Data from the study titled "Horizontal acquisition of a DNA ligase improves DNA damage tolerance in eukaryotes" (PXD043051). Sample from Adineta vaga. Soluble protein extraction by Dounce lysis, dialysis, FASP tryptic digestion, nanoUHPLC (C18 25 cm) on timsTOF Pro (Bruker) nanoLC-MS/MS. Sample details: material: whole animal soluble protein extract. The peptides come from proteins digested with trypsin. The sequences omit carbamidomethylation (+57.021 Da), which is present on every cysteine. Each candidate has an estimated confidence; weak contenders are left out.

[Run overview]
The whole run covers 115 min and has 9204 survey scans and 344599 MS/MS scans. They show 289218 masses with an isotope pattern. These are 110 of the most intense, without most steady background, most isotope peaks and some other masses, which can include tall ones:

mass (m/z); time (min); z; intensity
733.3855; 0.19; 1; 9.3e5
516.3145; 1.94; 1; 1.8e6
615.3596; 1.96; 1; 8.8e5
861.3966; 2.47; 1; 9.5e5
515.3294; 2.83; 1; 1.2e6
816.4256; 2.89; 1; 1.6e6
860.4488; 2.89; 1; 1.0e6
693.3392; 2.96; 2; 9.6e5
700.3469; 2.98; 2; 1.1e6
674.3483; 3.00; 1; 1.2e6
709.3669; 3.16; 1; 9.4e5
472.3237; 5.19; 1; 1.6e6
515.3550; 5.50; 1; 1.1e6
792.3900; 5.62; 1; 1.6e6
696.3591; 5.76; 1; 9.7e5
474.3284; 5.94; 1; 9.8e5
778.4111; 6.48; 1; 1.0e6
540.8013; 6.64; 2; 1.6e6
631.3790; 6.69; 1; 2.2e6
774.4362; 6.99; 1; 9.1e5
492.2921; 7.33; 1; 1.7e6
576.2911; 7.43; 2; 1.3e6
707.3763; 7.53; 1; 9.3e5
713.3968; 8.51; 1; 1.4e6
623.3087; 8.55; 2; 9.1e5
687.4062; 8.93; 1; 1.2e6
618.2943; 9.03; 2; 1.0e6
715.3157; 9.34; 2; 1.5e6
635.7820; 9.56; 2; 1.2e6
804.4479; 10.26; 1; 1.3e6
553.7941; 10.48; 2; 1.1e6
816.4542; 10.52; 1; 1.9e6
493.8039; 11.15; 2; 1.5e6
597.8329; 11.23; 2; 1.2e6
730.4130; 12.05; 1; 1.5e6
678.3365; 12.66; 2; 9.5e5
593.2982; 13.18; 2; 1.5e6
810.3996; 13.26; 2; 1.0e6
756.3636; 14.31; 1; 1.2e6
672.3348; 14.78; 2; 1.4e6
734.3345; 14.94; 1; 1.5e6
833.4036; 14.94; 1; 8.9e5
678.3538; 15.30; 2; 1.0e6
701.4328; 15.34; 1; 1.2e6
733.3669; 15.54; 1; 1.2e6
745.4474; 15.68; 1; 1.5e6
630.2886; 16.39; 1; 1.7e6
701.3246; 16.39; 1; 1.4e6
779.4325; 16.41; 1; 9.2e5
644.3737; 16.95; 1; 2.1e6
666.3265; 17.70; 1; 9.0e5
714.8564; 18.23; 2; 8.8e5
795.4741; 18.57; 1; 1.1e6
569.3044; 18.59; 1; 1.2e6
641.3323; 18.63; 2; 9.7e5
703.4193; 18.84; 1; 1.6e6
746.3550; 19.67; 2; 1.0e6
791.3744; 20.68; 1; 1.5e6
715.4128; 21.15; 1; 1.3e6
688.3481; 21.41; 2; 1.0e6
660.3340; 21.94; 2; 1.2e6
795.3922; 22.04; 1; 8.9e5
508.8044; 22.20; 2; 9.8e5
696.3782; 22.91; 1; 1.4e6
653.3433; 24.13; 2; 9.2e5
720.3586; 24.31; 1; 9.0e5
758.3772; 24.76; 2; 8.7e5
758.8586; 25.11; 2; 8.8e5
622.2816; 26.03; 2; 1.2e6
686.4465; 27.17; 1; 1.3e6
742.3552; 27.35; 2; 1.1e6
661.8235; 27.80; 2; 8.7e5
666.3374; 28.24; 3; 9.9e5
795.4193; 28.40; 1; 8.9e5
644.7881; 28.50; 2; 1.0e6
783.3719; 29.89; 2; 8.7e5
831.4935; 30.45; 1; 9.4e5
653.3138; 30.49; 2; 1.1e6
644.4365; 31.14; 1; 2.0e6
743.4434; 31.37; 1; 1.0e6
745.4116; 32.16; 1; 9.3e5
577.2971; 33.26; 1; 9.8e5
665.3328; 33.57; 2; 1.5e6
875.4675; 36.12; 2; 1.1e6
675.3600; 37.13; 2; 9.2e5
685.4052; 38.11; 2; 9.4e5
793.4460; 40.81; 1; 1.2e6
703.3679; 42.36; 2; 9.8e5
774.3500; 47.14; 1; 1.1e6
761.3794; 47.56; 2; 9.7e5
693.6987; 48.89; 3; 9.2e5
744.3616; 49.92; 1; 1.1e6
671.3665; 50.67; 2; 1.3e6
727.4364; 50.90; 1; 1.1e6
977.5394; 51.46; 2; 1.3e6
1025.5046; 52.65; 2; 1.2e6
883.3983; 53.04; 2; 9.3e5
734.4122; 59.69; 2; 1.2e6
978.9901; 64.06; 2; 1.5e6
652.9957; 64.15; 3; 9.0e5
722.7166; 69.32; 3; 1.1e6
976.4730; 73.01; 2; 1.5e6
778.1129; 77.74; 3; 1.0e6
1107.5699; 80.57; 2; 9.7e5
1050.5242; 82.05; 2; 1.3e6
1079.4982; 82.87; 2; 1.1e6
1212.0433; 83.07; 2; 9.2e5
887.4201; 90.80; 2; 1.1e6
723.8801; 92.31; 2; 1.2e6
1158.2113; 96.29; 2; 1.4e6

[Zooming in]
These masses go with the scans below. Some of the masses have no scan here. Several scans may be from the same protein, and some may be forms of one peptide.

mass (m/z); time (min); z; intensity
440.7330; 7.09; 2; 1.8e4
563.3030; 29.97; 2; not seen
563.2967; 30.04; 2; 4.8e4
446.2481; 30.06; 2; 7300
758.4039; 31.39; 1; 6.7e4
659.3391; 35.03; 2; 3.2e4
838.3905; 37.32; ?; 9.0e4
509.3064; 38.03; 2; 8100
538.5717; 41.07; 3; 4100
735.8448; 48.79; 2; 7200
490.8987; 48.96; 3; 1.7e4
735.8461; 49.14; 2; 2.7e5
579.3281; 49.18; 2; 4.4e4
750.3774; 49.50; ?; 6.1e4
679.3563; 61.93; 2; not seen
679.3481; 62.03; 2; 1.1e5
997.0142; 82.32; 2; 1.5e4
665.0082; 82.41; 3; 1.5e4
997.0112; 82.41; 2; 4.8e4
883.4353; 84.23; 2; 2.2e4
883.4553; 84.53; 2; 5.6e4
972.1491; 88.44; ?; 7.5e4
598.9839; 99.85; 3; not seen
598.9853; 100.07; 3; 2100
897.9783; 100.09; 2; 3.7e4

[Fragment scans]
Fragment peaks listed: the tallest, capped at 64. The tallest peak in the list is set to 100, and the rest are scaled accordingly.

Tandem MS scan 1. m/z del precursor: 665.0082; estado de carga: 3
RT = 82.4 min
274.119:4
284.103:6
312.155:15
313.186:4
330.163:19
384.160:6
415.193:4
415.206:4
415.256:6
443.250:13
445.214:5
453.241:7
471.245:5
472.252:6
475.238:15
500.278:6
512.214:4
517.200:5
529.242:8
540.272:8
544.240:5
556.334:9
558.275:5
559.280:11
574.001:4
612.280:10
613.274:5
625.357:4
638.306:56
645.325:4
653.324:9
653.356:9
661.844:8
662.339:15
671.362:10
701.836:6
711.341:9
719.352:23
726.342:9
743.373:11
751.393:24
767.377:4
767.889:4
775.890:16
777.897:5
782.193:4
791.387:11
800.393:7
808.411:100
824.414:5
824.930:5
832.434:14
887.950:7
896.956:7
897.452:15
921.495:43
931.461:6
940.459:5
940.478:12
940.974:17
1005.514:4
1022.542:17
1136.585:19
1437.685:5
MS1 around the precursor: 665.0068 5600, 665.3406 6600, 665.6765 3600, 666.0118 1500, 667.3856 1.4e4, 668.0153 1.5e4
Peak labels: 808.411 (y6); 638.306 (y4); 921.495 (y7); 751.393 (y5); 719.352 (y11++); 330.163 (b3); 1136.585 (y9); 1022.542 (y8); 940.974 (y15++ M+1); 775.890 (y12++); 475.238 (y3); 312.155 (b3-H2O); 832.434 (y13++); 443.250 (b4); 940.478 (y15++); 791.387 (y6-NH3); 671.362 (b6); 653.324 (y10-NH3++); 556.334 (b5); 653.356 (b6-H2O); 529.242 (internal LDWN); 661.844 (y10++); 887.950 (y14-H2O++); 896.956 (y14++); 415.256 (a4); 931.461 (y15-H2O++); 471.245 (internal ELLD); 1437.685 (y11); 767.377 (y12-NH3++); 1005.514 (y8-NH3)
Best candidate: LSELLDWNTLGIYYHR, probability 99%
Source protein: Glycogen [starch] synthase (EDS130_LOCUS7501, A0A813WA29, Adineta ricciae)

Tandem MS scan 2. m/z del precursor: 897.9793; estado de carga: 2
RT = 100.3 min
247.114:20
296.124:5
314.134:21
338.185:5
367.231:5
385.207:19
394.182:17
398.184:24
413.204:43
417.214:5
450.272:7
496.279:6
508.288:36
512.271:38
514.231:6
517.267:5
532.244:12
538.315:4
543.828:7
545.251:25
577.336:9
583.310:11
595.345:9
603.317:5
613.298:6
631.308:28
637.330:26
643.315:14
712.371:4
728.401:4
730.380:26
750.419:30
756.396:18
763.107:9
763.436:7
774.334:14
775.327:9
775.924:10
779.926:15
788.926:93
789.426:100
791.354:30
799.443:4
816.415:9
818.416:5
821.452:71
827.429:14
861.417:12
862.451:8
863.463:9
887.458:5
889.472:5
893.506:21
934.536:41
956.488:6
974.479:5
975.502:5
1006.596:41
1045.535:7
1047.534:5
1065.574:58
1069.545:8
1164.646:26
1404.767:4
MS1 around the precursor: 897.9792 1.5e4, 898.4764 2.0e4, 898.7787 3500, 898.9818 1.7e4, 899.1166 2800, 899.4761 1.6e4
Peak labels: -
Best candidate: no confident match

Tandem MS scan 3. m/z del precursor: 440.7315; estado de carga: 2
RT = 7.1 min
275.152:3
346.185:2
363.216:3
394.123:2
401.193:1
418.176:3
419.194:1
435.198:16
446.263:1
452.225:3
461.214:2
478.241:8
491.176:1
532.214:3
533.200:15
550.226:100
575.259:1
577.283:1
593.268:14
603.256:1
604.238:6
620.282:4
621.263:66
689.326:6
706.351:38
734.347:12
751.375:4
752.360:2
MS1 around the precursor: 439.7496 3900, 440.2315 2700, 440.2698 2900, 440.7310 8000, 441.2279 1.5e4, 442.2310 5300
Peak labels: 550.226 (b4); 621.263 (b5); 706.351 (a6); 435.198 (b3); 533.200 (b4-NH3); 593.268 (a5); 734.347 (b6); 604.238 (b5-NH3); 418.176 (b3-NH3); 532.214 (b4-H2O); 394.123 (internal YDD); 603.256 (b5-H2O); 446.263 (y4)
Best candidate: RYDDAIK, probability 95%
Source protein: Glycogen [starch] synthase (EDS130_LOCUS7501, A0A813WA29, Adineta ricciae)

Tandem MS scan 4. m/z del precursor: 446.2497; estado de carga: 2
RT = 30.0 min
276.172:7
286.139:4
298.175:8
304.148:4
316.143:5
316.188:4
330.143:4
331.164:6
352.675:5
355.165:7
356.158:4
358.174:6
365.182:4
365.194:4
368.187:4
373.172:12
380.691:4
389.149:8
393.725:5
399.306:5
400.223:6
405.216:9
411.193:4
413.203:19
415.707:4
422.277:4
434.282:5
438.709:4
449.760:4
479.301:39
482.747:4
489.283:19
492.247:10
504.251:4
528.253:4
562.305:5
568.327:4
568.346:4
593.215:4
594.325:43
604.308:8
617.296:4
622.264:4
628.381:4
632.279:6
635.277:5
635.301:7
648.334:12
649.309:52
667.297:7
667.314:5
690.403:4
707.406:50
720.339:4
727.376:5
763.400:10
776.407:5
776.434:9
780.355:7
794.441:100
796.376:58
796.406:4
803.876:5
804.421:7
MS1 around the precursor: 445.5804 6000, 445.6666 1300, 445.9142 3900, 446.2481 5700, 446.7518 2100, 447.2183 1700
Peak labels: 794.441 (y7); 707.406 (y6); 594.325 (y5); 479.301 (y4); 413.203 (b4); 373.172 (internal SLDG); 776.434 (y7-H2O); 298.175 (b3); 276.172 (internal FK); 727.376 (b7-H2O); 617.296 (b6); 422.277 (y3); 286.139 (internal LDG)
Best candidate: PSLDGFKK, probability 99%
Source protein: Glycogen [starch] synthase (EDS130_LOCUS7501, A0A813WA29, Adineta ricciae)

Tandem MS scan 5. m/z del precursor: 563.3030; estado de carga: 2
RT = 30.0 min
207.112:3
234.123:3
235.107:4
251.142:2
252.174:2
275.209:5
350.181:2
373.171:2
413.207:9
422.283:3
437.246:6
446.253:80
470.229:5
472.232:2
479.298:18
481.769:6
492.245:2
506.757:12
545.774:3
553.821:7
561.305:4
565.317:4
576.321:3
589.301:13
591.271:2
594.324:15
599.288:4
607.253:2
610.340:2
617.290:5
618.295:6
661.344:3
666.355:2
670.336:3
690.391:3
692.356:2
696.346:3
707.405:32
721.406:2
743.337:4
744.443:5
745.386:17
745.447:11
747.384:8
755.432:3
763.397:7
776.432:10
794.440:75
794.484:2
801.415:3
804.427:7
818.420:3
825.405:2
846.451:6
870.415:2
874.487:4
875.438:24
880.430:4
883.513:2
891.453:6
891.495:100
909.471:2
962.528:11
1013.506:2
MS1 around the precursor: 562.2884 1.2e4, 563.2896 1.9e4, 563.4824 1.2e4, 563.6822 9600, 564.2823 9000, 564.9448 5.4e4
Relative to scan 4, the neutral mass is about 234.11 Da heavier. Recurring here: scan 4's y4, y5, y6 and y7.
Peak labels: 891.495 (y8); 446.253 (y8++); 794.440 (y7); 707.405 (y6); 479.298 (y4); 594.324 (y5); 962.528 (y9); 776.432 (y7-H2O); 481.769 (y9++); 437.246 (y8-H2O++); 275.209 (y2); 617.290 (internal PSLDGF); 235.107 (b2); 690.391 (y6-NH3); 576.321 (y5-H2O); 207.112 (a2); 373.171 (internal SLDG)
Best candidate: YAPSLDGFKK, probability 99%
Source protein: Glycogen [starch] synthase (EDS130_LOCUS7501, A0A813WA29, Adineta ricciae)

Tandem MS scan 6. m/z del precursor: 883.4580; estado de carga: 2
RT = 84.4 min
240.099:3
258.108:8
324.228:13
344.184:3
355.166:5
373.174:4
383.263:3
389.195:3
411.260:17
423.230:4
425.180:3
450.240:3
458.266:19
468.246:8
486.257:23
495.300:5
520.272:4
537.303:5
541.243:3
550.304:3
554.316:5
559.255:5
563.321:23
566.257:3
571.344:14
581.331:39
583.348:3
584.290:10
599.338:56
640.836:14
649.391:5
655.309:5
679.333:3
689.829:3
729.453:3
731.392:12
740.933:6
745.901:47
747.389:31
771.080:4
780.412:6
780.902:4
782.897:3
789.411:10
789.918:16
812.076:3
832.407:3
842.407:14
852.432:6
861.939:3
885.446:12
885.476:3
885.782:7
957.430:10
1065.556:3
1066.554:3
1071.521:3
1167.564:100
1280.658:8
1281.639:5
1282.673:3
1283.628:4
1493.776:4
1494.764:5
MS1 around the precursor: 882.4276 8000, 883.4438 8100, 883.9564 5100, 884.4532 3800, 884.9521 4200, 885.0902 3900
Peak labels: 1167.564 (y9); 599.338 (b6); 745.901 (y12++); 581.331 (b6-H2O); 486.257 (b5); 458.266 (a5); 411.260 (internal SPLL); 789.918 (y13++ M+1); 571.344 (a6); 640.836 (y10++); 842.407 (y6); 324.228 (internal PLL); 789.411 (y13++); 957.430 (y7); 584.290 (y9++); 468.246 (b5-H2O); 1280.658 (y10); 258.108 (b3-H2O); 780.412 (y13-H2O++); 649.391 (internal PLLPLD); 355.166 (b4-H2O); 373.174 (b4); 780.902 (y13-NH3++); 550.304 (y4); 679.333 (y5)
Best candidate: STSPLLPLDYEEFVR, probability 99%
Source protein: Glycogen [starch] synthase (EDS130_LOCUS7501, A0A813WA29, Adineta ricciae)

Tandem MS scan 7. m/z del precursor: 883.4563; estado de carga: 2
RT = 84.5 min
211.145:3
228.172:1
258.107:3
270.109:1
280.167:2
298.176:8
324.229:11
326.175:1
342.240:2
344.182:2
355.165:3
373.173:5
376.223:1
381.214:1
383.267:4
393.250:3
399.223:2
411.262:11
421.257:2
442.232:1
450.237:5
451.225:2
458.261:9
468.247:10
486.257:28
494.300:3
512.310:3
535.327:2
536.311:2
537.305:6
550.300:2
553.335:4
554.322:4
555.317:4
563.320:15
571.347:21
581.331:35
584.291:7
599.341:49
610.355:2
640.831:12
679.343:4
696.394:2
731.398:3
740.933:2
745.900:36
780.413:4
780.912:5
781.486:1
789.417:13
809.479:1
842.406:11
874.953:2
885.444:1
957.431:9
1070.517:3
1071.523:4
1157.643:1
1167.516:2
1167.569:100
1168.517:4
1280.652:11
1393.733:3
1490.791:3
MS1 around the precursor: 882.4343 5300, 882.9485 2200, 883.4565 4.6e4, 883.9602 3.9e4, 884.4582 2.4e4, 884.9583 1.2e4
Same precursor as scan 6 and at about the same time. Shared peaks include that scan's y6, y7, y9, y9++, y10, y10++, y12++ and y13++.
Peak labels: 1167.569 (y9); 599.341 (b6); 745.900 (y12++); 581.331 (b6-H2O); 486.257 (b5); 571.347 (a6); 789.417 (y13++); 640.831 (y10++); 842.406 (y6); 411.262 (internal SPLL); 324.229 (internal PLL); 1280.652 (y10); 468.247 (b5-H2O); 458.261 (a5); 957.431 (y7); 298.176 (internal SPL); 584.291 (y9++); 780.912 (y13-H2O++ M+1); 373.173 (b4); 679.343 (y5); 780.413 (y13-H2O++); 1071.523 (y8 M+1); 1070.517 (y8); 211.145 (internal PL); 355.165 (b4-H2O); 258.107 (b3-H2O); 1393.733 (y11); 1490.791 (y12); 280.167 (internal SPL-H2O); 550.300 (y4); 421.257 (y3); 696.394 (b7); 399.223 (internal TSPL); 809.479 (b8); 781.486 (a8)
Best candidate: STSPLLPLDYEEFVR, probability 99%
Source protein: Glycogen [starch] synthase (EDS130_LOCUS7501, A0A813WA29, Adineta ricciae)

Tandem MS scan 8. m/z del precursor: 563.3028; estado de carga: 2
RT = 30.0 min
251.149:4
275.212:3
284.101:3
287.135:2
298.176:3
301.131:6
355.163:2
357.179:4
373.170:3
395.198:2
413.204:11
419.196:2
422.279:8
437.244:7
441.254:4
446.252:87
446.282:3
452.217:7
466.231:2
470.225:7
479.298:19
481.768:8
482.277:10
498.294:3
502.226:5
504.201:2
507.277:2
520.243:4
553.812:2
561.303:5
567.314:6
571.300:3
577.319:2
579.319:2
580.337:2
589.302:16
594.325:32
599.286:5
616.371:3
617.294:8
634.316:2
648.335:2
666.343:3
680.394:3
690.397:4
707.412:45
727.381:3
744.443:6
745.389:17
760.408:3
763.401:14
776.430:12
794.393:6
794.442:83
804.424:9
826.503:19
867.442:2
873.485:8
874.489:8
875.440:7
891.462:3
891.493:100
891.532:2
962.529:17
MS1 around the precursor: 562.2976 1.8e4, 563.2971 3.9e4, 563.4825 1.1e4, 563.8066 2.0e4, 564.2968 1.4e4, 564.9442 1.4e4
Same precursor as scan 5 and at about the same time. Shared peaks include that scan's y4, y5, y6, y7, y8, y8++, y9 and y9++.
Peak labels: 891.493 (y8); 446.252 (y8++); 794.442 (y7); 707.412 (y6); 594.325 (y5); 479.298 (y4); 962.529 (y9); 776.430 (y7-H2O); 413.204 (internal PSLD); 481.768 (y9++); 874.489 (y8-H2O M+1); 422.279 (y3); 617.294 (internal PSLDGF); 873.485 (y8-H2O); 470.225 (internal PSLDG); 437.244 (y8-H2O++); 298.176 (internal PSL); 275.212 (y2); 373.170 (internal SLDG); 419.196 (b4)
Best candidate: YAPSLDGFKK, probability 99%
Source protein: Glycogen [starch] synthase (EDS130_LOCUS7501, A0A813WA29, Adineta ricciae)

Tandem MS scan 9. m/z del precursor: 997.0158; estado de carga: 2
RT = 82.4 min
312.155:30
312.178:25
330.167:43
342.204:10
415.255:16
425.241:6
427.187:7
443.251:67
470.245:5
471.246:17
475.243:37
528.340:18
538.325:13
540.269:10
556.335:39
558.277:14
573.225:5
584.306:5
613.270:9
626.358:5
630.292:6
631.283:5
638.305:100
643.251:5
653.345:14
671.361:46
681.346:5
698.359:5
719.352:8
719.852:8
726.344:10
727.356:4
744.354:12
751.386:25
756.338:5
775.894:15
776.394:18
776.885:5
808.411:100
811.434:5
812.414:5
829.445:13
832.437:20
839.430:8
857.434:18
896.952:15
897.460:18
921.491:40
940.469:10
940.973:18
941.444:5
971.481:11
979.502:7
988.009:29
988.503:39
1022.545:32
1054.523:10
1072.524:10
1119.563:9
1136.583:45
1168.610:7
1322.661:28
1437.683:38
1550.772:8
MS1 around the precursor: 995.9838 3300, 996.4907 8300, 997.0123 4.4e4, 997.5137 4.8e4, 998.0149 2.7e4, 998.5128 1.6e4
Same neutral mass as scan 1, in a different charge state and at about the same time. The peaks in common include scan 1's y8, y9, y11, y11++, y12++, y13++, y14++ and y15++.
Peak labels: 638.305 (y4); 808.411 (y6); 443.251 (b4); 671.361 (b6); 1136.583 (y9); 330.167 (b3); 921.491 (y7); 556.335 (b5); 988.503 (precursor-NH3++); 1437.683 (y11); 475.243 (y3); 1022.545 (y8); 312.155 (b3-H2O); 988.009 (precursor-H2O++); 1322.661 (y10); 312.178 (y2); 751.386 (y5); 832.437 (y13++); 776.394 (y12++ M+1); 528.340 (a5); 857.434 (b7); 897.460 (y14++ M+1); 940.973 (y15++ M+1); 471.246 (internal ELLD); 415.255 (a4); 775.894 (y12++); 896.952 (y14++); 653.345 (b6-H2O); 829.445 (a7); 538.325 (b5-H2O); 971.481 (b8); 940.469 (y15++); 1054.523 (b9-H2O); 342.204 (internal LLD); 1072.524 (b9); 1119.563 (y9-NH3); 719.852 (y11++ M+1); 1550.772 (y12); 839.430 (b7-H2O); 719.352 (y11++); 425.241 (b4-H2O)
Best candidate: LSELLDWNTLGIYYHR, probability 99%
Source protein: Glycogen [starch] synthase (EDS130_LOCUS7501, A0A813WA29, Adineta ricciae)

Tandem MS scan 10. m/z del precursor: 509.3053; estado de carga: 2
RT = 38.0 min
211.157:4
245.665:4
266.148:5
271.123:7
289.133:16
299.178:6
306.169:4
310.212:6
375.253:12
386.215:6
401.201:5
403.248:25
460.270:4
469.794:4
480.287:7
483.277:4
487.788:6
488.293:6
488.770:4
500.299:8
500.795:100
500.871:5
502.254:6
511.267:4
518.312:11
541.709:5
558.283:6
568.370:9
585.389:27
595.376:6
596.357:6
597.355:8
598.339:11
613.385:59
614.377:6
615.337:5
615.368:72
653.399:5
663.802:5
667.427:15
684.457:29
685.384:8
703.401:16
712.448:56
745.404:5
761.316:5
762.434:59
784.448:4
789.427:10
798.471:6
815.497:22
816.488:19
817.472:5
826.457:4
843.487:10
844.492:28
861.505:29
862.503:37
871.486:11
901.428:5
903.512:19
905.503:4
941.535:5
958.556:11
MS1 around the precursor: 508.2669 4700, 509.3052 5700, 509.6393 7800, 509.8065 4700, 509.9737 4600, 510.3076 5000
Peak labels: 500.795 (precursor-NH3++); 615.368 (y5); 762.434 (y6); 613.385 (b5); 712.448 (b6); 684.457 (a6); 861.505 (y7); 585.389 (a5); 403.248 (b3); 815.497 (a7); 289.133 (y2-NH3); 375.253 (a3); 518.312 (y4); 598.339 (y5-NH3); 843.487 (b7); 500.299 (b4); 386.215 (b3-NH3); 596.357 (b5-NH3); 595.376 (b5-H2O); 310.212 (internal PLV); 745.404 (y6-NH3); 483.277 (b4-NH3); 826.457 (b7-NH3)
Best candidate: RVFPLVMR, probability 99%
Source protein: Glycogen [starch] synthase (EDS130_LOCUS7501, A0A813WA29, Adineta ricciae)

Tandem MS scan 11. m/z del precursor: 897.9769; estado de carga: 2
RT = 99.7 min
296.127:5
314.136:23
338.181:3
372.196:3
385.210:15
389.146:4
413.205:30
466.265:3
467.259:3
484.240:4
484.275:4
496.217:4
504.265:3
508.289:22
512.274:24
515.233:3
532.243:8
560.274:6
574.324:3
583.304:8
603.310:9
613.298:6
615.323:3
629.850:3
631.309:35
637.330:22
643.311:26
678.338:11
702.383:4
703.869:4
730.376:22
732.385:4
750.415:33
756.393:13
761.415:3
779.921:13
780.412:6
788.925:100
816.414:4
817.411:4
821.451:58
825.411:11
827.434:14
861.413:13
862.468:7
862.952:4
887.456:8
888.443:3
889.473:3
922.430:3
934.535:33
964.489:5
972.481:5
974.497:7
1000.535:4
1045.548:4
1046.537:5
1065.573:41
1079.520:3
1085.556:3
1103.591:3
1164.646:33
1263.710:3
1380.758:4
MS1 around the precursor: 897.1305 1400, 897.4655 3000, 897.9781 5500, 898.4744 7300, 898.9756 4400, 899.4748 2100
Peak labels: -
Best candidate: no confident match

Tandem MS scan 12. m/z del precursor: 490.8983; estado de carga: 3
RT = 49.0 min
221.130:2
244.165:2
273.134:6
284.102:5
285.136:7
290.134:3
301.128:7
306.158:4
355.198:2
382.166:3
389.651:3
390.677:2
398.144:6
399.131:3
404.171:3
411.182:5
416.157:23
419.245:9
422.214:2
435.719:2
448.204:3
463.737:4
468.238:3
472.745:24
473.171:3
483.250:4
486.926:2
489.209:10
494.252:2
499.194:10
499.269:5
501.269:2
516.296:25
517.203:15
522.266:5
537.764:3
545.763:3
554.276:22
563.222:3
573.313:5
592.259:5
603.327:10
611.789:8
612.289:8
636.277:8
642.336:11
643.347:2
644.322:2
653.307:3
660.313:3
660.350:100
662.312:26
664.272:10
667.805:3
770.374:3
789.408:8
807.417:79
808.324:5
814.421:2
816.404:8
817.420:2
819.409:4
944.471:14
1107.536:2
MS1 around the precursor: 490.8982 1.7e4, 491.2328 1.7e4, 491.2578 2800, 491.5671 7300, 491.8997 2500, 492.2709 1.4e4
Peak labels: -
Best candidate: no reliable match

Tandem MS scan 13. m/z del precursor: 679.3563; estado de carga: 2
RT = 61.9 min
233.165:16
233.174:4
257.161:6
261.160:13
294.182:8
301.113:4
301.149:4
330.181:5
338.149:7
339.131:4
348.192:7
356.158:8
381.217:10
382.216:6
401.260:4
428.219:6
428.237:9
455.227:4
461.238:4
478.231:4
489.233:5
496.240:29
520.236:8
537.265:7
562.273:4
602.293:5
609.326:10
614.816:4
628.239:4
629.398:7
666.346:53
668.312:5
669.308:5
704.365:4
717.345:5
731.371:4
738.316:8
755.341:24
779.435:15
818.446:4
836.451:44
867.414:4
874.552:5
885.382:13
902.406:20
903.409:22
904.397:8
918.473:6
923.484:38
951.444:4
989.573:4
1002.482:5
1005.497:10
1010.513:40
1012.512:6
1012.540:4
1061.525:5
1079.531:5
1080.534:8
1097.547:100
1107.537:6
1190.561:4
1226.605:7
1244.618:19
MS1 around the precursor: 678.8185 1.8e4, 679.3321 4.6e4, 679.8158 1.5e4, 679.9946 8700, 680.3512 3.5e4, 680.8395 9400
Peak labels: 1097.547 (y11); 666.346 (y6); 836.451 (y8); 1010.513 (y10); 923.484 (y9); 496.240 (y4); 1244.618 (y12); 233.165 (a2); 779.435 (y7); 261.160 (b2); 609.326 (y5); 381.217 (y3); 294.182 (y2); 348.192 (b3); 1226.605 (y12-H2O); 330.181 (b3-H2O); 1079.531 (y11-H2O); 478.231 (y4-H2O); 731.371 (b8-H2O); 818.446 (y8-H2O)
Best candidate: IFSSSGIGIDSFK, probability 99%
Source protein: Glycogen [starch] synthase (EDS130_LOCUS7501, A0A813WA29, Adineta ricciae)

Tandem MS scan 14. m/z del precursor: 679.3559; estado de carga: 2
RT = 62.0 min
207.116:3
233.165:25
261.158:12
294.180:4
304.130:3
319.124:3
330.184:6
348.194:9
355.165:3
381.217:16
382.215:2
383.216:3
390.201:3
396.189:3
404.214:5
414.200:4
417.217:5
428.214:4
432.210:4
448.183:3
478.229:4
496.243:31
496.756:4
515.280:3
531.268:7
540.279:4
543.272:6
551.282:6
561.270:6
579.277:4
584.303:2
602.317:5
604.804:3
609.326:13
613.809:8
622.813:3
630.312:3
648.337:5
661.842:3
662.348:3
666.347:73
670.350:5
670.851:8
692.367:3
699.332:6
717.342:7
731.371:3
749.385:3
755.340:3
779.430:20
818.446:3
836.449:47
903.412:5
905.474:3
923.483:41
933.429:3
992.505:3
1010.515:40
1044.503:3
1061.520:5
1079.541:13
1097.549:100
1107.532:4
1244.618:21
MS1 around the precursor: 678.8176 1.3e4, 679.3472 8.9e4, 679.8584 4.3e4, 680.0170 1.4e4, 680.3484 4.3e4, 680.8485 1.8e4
Same precursor as scan 13 and at about the same time. The peaks in common include that scan's y5, y6, y7, y8, y9, y10, y11 and y12.
Peak labels: 1097.549 (y11); 666.347 (y6); 836.449 (y8); 923.483 (y9); 1010.515 (y10); 496.243 (y4); 233.165 (a2); 1244.618 (y12); 779.430 (y7); 381.217 (y3); 609.326 (y5); 1079.541 (y11-H2O); 261.158 (b2); 348.194 (b3); 613.809 (y12-H2O++); 670.851 (precursor-H2O++ M+1); 551.282 (a6); 330.184 (b3-H2O); 561.270 (b6-H2O); 648.337 (y6-H2O); 670.350 (precursor-H2O++); 417.217 (b4-H2O); 540.279 (y11-H2O++); 294.180 (y2); 579.277 (b6); 478.229 (y4-H2O); 496.756 (y10-H2O++); 319.124 (internal SSSG); 622.813 (y12++); 731.371 (b8-H2O); 992.505 (y10-H2O); 905.474 (y9-H2O); 692.367 (b7); 818.446 (y8-H2O); 749.385 (b8)
Best candidate: IFSSSGIGIDSFK, probability 99%
Source protein: Glycogen [starch] synthase (EDS130_LOCUS7501, A0A813WA29, Adineta ricciae)

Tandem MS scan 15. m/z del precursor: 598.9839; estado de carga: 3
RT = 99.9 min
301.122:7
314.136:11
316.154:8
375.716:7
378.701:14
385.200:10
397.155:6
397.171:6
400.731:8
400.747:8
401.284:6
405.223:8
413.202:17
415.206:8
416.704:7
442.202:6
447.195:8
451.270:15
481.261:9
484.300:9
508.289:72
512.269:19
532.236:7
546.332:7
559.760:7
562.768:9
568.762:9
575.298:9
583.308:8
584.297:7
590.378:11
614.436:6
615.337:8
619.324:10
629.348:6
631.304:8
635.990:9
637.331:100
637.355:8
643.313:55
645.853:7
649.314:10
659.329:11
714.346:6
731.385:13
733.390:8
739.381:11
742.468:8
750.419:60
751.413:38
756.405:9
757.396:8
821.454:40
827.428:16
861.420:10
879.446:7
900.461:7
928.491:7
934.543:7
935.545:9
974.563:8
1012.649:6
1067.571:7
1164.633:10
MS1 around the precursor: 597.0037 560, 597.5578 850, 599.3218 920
Peak labels: -
Best candidate: unidentified

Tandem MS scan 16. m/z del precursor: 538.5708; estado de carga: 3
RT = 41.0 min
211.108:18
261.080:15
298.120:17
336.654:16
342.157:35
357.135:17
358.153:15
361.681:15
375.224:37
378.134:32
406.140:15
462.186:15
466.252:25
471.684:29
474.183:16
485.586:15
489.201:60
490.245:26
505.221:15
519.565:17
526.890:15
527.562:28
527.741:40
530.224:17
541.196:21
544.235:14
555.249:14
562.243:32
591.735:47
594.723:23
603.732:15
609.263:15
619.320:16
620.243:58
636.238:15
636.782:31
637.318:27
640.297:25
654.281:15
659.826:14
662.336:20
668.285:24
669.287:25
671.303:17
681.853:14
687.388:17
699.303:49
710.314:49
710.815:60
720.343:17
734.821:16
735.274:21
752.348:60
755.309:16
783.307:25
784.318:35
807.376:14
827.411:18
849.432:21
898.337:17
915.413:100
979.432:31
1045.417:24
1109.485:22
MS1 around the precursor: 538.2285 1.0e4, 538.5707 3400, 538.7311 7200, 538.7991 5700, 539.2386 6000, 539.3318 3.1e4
Peak labels: 915.413 (y7); 489.201 (b8++); 752.348 (y6); 710.815 (y11++ M+1); 620.243 (b10++); 699.303 (b6); 710.314 (y11++); 375.224 (y3); 342.157 (b3); 562.243 (b5); 636.782 (y10++); 637.318 (y5); 490.245 (y4); 1109.485 (y9); 541.196 (internal YDFD); 671.303 (a6); 519.565 (y12+++); 619.320 (y5-H2O); 358.153 (internal YGH); 505.221 (b4); 555.249 (y9++); 544.235 (b5-H2O)
Best candidate: GHFYGHYDFDLDK, probability 99%
Source protein: Glycogen [starch] synthase (EDS130_LOCUS7501, A0A813WA29, Adineta ricciae)

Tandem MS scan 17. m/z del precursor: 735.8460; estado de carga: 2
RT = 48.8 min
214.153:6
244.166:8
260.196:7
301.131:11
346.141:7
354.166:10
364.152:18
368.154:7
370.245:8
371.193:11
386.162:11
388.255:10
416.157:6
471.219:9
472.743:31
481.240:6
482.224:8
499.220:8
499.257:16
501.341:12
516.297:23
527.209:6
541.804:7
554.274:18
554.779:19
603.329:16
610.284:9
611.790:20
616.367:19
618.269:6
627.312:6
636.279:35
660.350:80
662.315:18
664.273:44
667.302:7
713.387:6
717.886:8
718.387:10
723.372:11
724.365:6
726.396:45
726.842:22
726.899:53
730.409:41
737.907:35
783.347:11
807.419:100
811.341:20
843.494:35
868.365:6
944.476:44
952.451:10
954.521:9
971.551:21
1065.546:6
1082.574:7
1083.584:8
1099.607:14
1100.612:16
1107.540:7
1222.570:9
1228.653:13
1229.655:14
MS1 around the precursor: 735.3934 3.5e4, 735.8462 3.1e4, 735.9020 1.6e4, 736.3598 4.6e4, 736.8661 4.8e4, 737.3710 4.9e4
Peak labels: -
Best candidate: none found

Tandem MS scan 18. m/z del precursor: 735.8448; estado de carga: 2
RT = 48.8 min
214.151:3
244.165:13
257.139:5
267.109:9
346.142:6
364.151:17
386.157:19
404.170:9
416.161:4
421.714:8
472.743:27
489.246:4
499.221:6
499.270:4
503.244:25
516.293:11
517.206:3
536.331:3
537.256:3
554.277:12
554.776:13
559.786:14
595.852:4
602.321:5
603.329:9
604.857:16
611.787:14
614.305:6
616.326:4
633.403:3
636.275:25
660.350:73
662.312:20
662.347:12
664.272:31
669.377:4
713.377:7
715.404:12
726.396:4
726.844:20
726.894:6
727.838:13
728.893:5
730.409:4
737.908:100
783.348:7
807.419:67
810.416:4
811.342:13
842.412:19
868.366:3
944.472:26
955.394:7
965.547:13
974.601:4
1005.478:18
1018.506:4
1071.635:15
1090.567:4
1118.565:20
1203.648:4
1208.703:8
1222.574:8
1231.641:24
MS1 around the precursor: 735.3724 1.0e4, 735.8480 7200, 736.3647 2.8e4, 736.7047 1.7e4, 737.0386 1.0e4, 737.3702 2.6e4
Peak labels: -
Best candidate: none found

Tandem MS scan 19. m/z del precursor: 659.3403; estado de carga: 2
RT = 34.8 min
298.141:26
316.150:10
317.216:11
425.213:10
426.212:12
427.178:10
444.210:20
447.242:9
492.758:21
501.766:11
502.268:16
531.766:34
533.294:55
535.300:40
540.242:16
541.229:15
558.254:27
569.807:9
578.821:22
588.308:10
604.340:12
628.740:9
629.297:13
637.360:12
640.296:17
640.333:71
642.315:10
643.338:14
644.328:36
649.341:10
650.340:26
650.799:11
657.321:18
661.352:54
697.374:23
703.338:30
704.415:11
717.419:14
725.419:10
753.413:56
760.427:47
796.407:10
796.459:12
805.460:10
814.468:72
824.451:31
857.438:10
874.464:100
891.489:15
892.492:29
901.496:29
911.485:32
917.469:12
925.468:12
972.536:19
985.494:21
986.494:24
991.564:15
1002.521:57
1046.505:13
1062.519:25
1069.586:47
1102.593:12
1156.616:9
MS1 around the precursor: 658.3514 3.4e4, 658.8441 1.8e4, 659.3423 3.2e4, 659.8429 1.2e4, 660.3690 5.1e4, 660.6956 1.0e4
Peak labels: -
Best candidate: unidentified

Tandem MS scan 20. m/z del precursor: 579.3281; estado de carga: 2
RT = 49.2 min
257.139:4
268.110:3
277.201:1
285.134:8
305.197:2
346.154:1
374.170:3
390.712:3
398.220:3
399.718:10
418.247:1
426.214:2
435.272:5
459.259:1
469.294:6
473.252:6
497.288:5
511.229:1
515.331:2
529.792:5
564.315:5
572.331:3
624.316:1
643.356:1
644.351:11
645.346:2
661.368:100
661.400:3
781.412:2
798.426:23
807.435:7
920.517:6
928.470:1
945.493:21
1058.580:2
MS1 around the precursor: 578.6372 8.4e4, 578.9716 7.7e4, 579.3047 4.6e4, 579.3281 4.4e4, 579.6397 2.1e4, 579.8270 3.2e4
Peak labels: 661.368 (y5); 798.426 (y6); 945.493 (y7); 399.718 (y6++); 285.134 (internal FH); 469.294 (a4); 473.252 (y7++); 435.272 (y3); 529.792 (y8++); 497.288 (b4); 564.315 (y4); 257.139 (internal FH-CO); 390.712 (y6-H2O++); 374.170 (internal PEF); 398.220 (internal IFH); 1058.580 (y8); 643.356 (y5-H2O); 928.470 (y7-NH3); 511.229 (internal FHPE); 418.247 (y3-NH3)
Best candidate: VIFHPEFLR, probability 99%
Source protein: Glycogen [starch] synthase (EDS130_LOCUS7501, A0A813WA29, Adineta ricciae)

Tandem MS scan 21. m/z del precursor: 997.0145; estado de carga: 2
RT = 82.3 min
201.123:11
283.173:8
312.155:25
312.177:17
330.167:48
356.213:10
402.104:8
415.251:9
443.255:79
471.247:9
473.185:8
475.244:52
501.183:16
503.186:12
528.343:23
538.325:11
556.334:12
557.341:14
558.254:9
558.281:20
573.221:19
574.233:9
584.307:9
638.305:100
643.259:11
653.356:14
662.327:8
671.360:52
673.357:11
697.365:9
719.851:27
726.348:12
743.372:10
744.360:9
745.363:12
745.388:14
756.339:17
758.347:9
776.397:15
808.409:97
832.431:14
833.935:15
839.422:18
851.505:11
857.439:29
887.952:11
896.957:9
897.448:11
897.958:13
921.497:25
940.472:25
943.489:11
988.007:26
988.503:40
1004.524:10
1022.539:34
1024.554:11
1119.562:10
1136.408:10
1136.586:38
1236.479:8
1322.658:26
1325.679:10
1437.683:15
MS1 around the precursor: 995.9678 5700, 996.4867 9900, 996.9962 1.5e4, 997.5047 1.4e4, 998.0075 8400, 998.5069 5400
The same precursor as scan 9 and at about the same time. Recurring here: scan 9's y7, y8, y9, y10, y11, y13++, y14++ and y15++.
Peak labels: 638.305 (y4); 808.409 (y6); 443.255 (b4); 475.244 (y3); 671.360 (b6); 330.167 (b3); 988.503 (precursor-NH3++); 1136.586 (y9); 1022.539 (y8); 857.439 (b7); 1322.658 (y10); 988.007 (precursor-H2O++); 940.472 (y15++); 312.155 (b3-H2O); 921.497 (y7); 839.422 (b7-H2O); 312.177 (y2); 1437.683 (y11); 653.356 (b6-H2O); 832.431 (y13++); 556.334 (b5); 887.952 (y14-H2O++); 538.325 (b5-H2O); 201.123 (b2); 1119.562 (y9-NH3); 1004.524 (y8-H2O); 896.957 (y14++); 471.247 (internal ELLD)
Best candidate: LSELLDWNTLGIYYHR, probability 99%
Source protein: Glycogen [starch] synthase (EDS130_LOCUS7501, A0A813WA29, Adineta ricciae)

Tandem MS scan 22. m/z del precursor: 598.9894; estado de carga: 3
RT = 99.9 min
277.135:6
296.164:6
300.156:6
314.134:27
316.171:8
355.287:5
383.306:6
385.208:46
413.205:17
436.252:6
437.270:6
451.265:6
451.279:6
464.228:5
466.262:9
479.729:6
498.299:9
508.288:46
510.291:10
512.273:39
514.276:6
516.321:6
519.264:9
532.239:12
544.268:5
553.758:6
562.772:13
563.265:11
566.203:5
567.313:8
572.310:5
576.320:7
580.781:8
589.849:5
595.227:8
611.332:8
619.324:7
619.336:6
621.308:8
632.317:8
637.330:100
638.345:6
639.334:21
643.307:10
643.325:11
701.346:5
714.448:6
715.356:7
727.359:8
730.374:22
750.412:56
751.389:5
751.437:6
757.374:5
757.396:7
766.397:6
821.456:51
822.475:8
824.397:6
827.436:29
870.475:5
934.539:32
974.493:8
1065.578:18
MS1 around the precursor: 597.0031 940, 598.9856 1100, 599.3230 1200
Peak labels: -
Best candidate: no confident match

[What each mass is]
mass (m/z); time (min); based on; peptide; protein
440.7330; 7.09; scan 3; RYDDAIK; Glycogen [starch] synthase (A0A813WA29)
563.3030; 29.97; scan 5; YAPSLDGFKK; Glycogen [starch] synthase (A0A813WA29)
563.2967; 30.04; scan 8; YAPSLDGFKK; Glycogen [starch] synthase (A0A813WA29)
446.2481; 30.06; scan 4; PSLDGFKK; Glycogen [starch] synthase (A0A813WA29)
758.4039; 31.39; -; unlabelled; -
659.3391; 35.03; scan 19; unlabelled; -
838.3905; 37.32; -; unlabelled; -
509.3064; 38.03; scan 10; RVFPLVMR; Glycogen [starch] synthase (A0A813WA29)
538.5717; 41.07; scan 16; GHFYGHYDFDLDK; Glycogen [starch] synthase (A0A813WA29)
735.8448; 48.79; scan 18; unlabelled; -
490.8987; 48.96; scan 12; unlabelled; -
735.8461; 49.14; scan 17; unlabelled; -
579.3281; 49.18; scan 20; VIFHPEFLR; Glycogen [starch] synthase (A0A813WA29)
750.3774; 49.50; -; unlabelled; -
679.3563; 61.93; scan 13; IFSSSGIGIDSFK; Glycogen [starch] synthase (A0A813WA29)
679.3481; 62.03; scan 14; IFSSSGIGIDSFK; Glycogen [starch] synthase (A0A813WA29)
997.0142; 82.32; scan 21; LSELLDWNTLGIYYHR; Glycogen [starch] synthase (A0A813WA29)
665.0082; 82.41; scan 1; LSELLDWNTLGIYYHR; Glycogen [starch] synthase (A0A813WA29)
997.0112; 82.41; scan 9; LSELLDWNTLGIYYHR; Glycogen [starch] synthase (A0A813WA29)
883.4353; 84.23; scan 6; STSPLLPLDYEEFVR; Glycogen [starch] synthase (A0A813WA29)
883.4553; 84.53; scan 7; STSPLLPLDYEEFVR; Glycogen [starch] synthase (A0A813WA29)
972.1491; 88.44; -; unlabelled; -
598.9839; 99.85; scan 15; unlabelled; -
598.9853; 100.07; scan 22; unlabelled; -
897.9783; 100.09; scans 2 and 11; unlabelled; -

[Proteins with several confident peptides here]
- Scans 1, 3, 4, 5, 6, 7, 8, 9, 10, 13, 14, 16, 20 and 21: 9 peptides of Glycogen [starch] synthase (EDS130_LOCUS7501, A0A813WA29, Adineta ricciae). These scans cover residues 321-333, 486-509, 603-618, 864-876, 886-895, 996-1002 and 1130-1137 of its 1360 residues.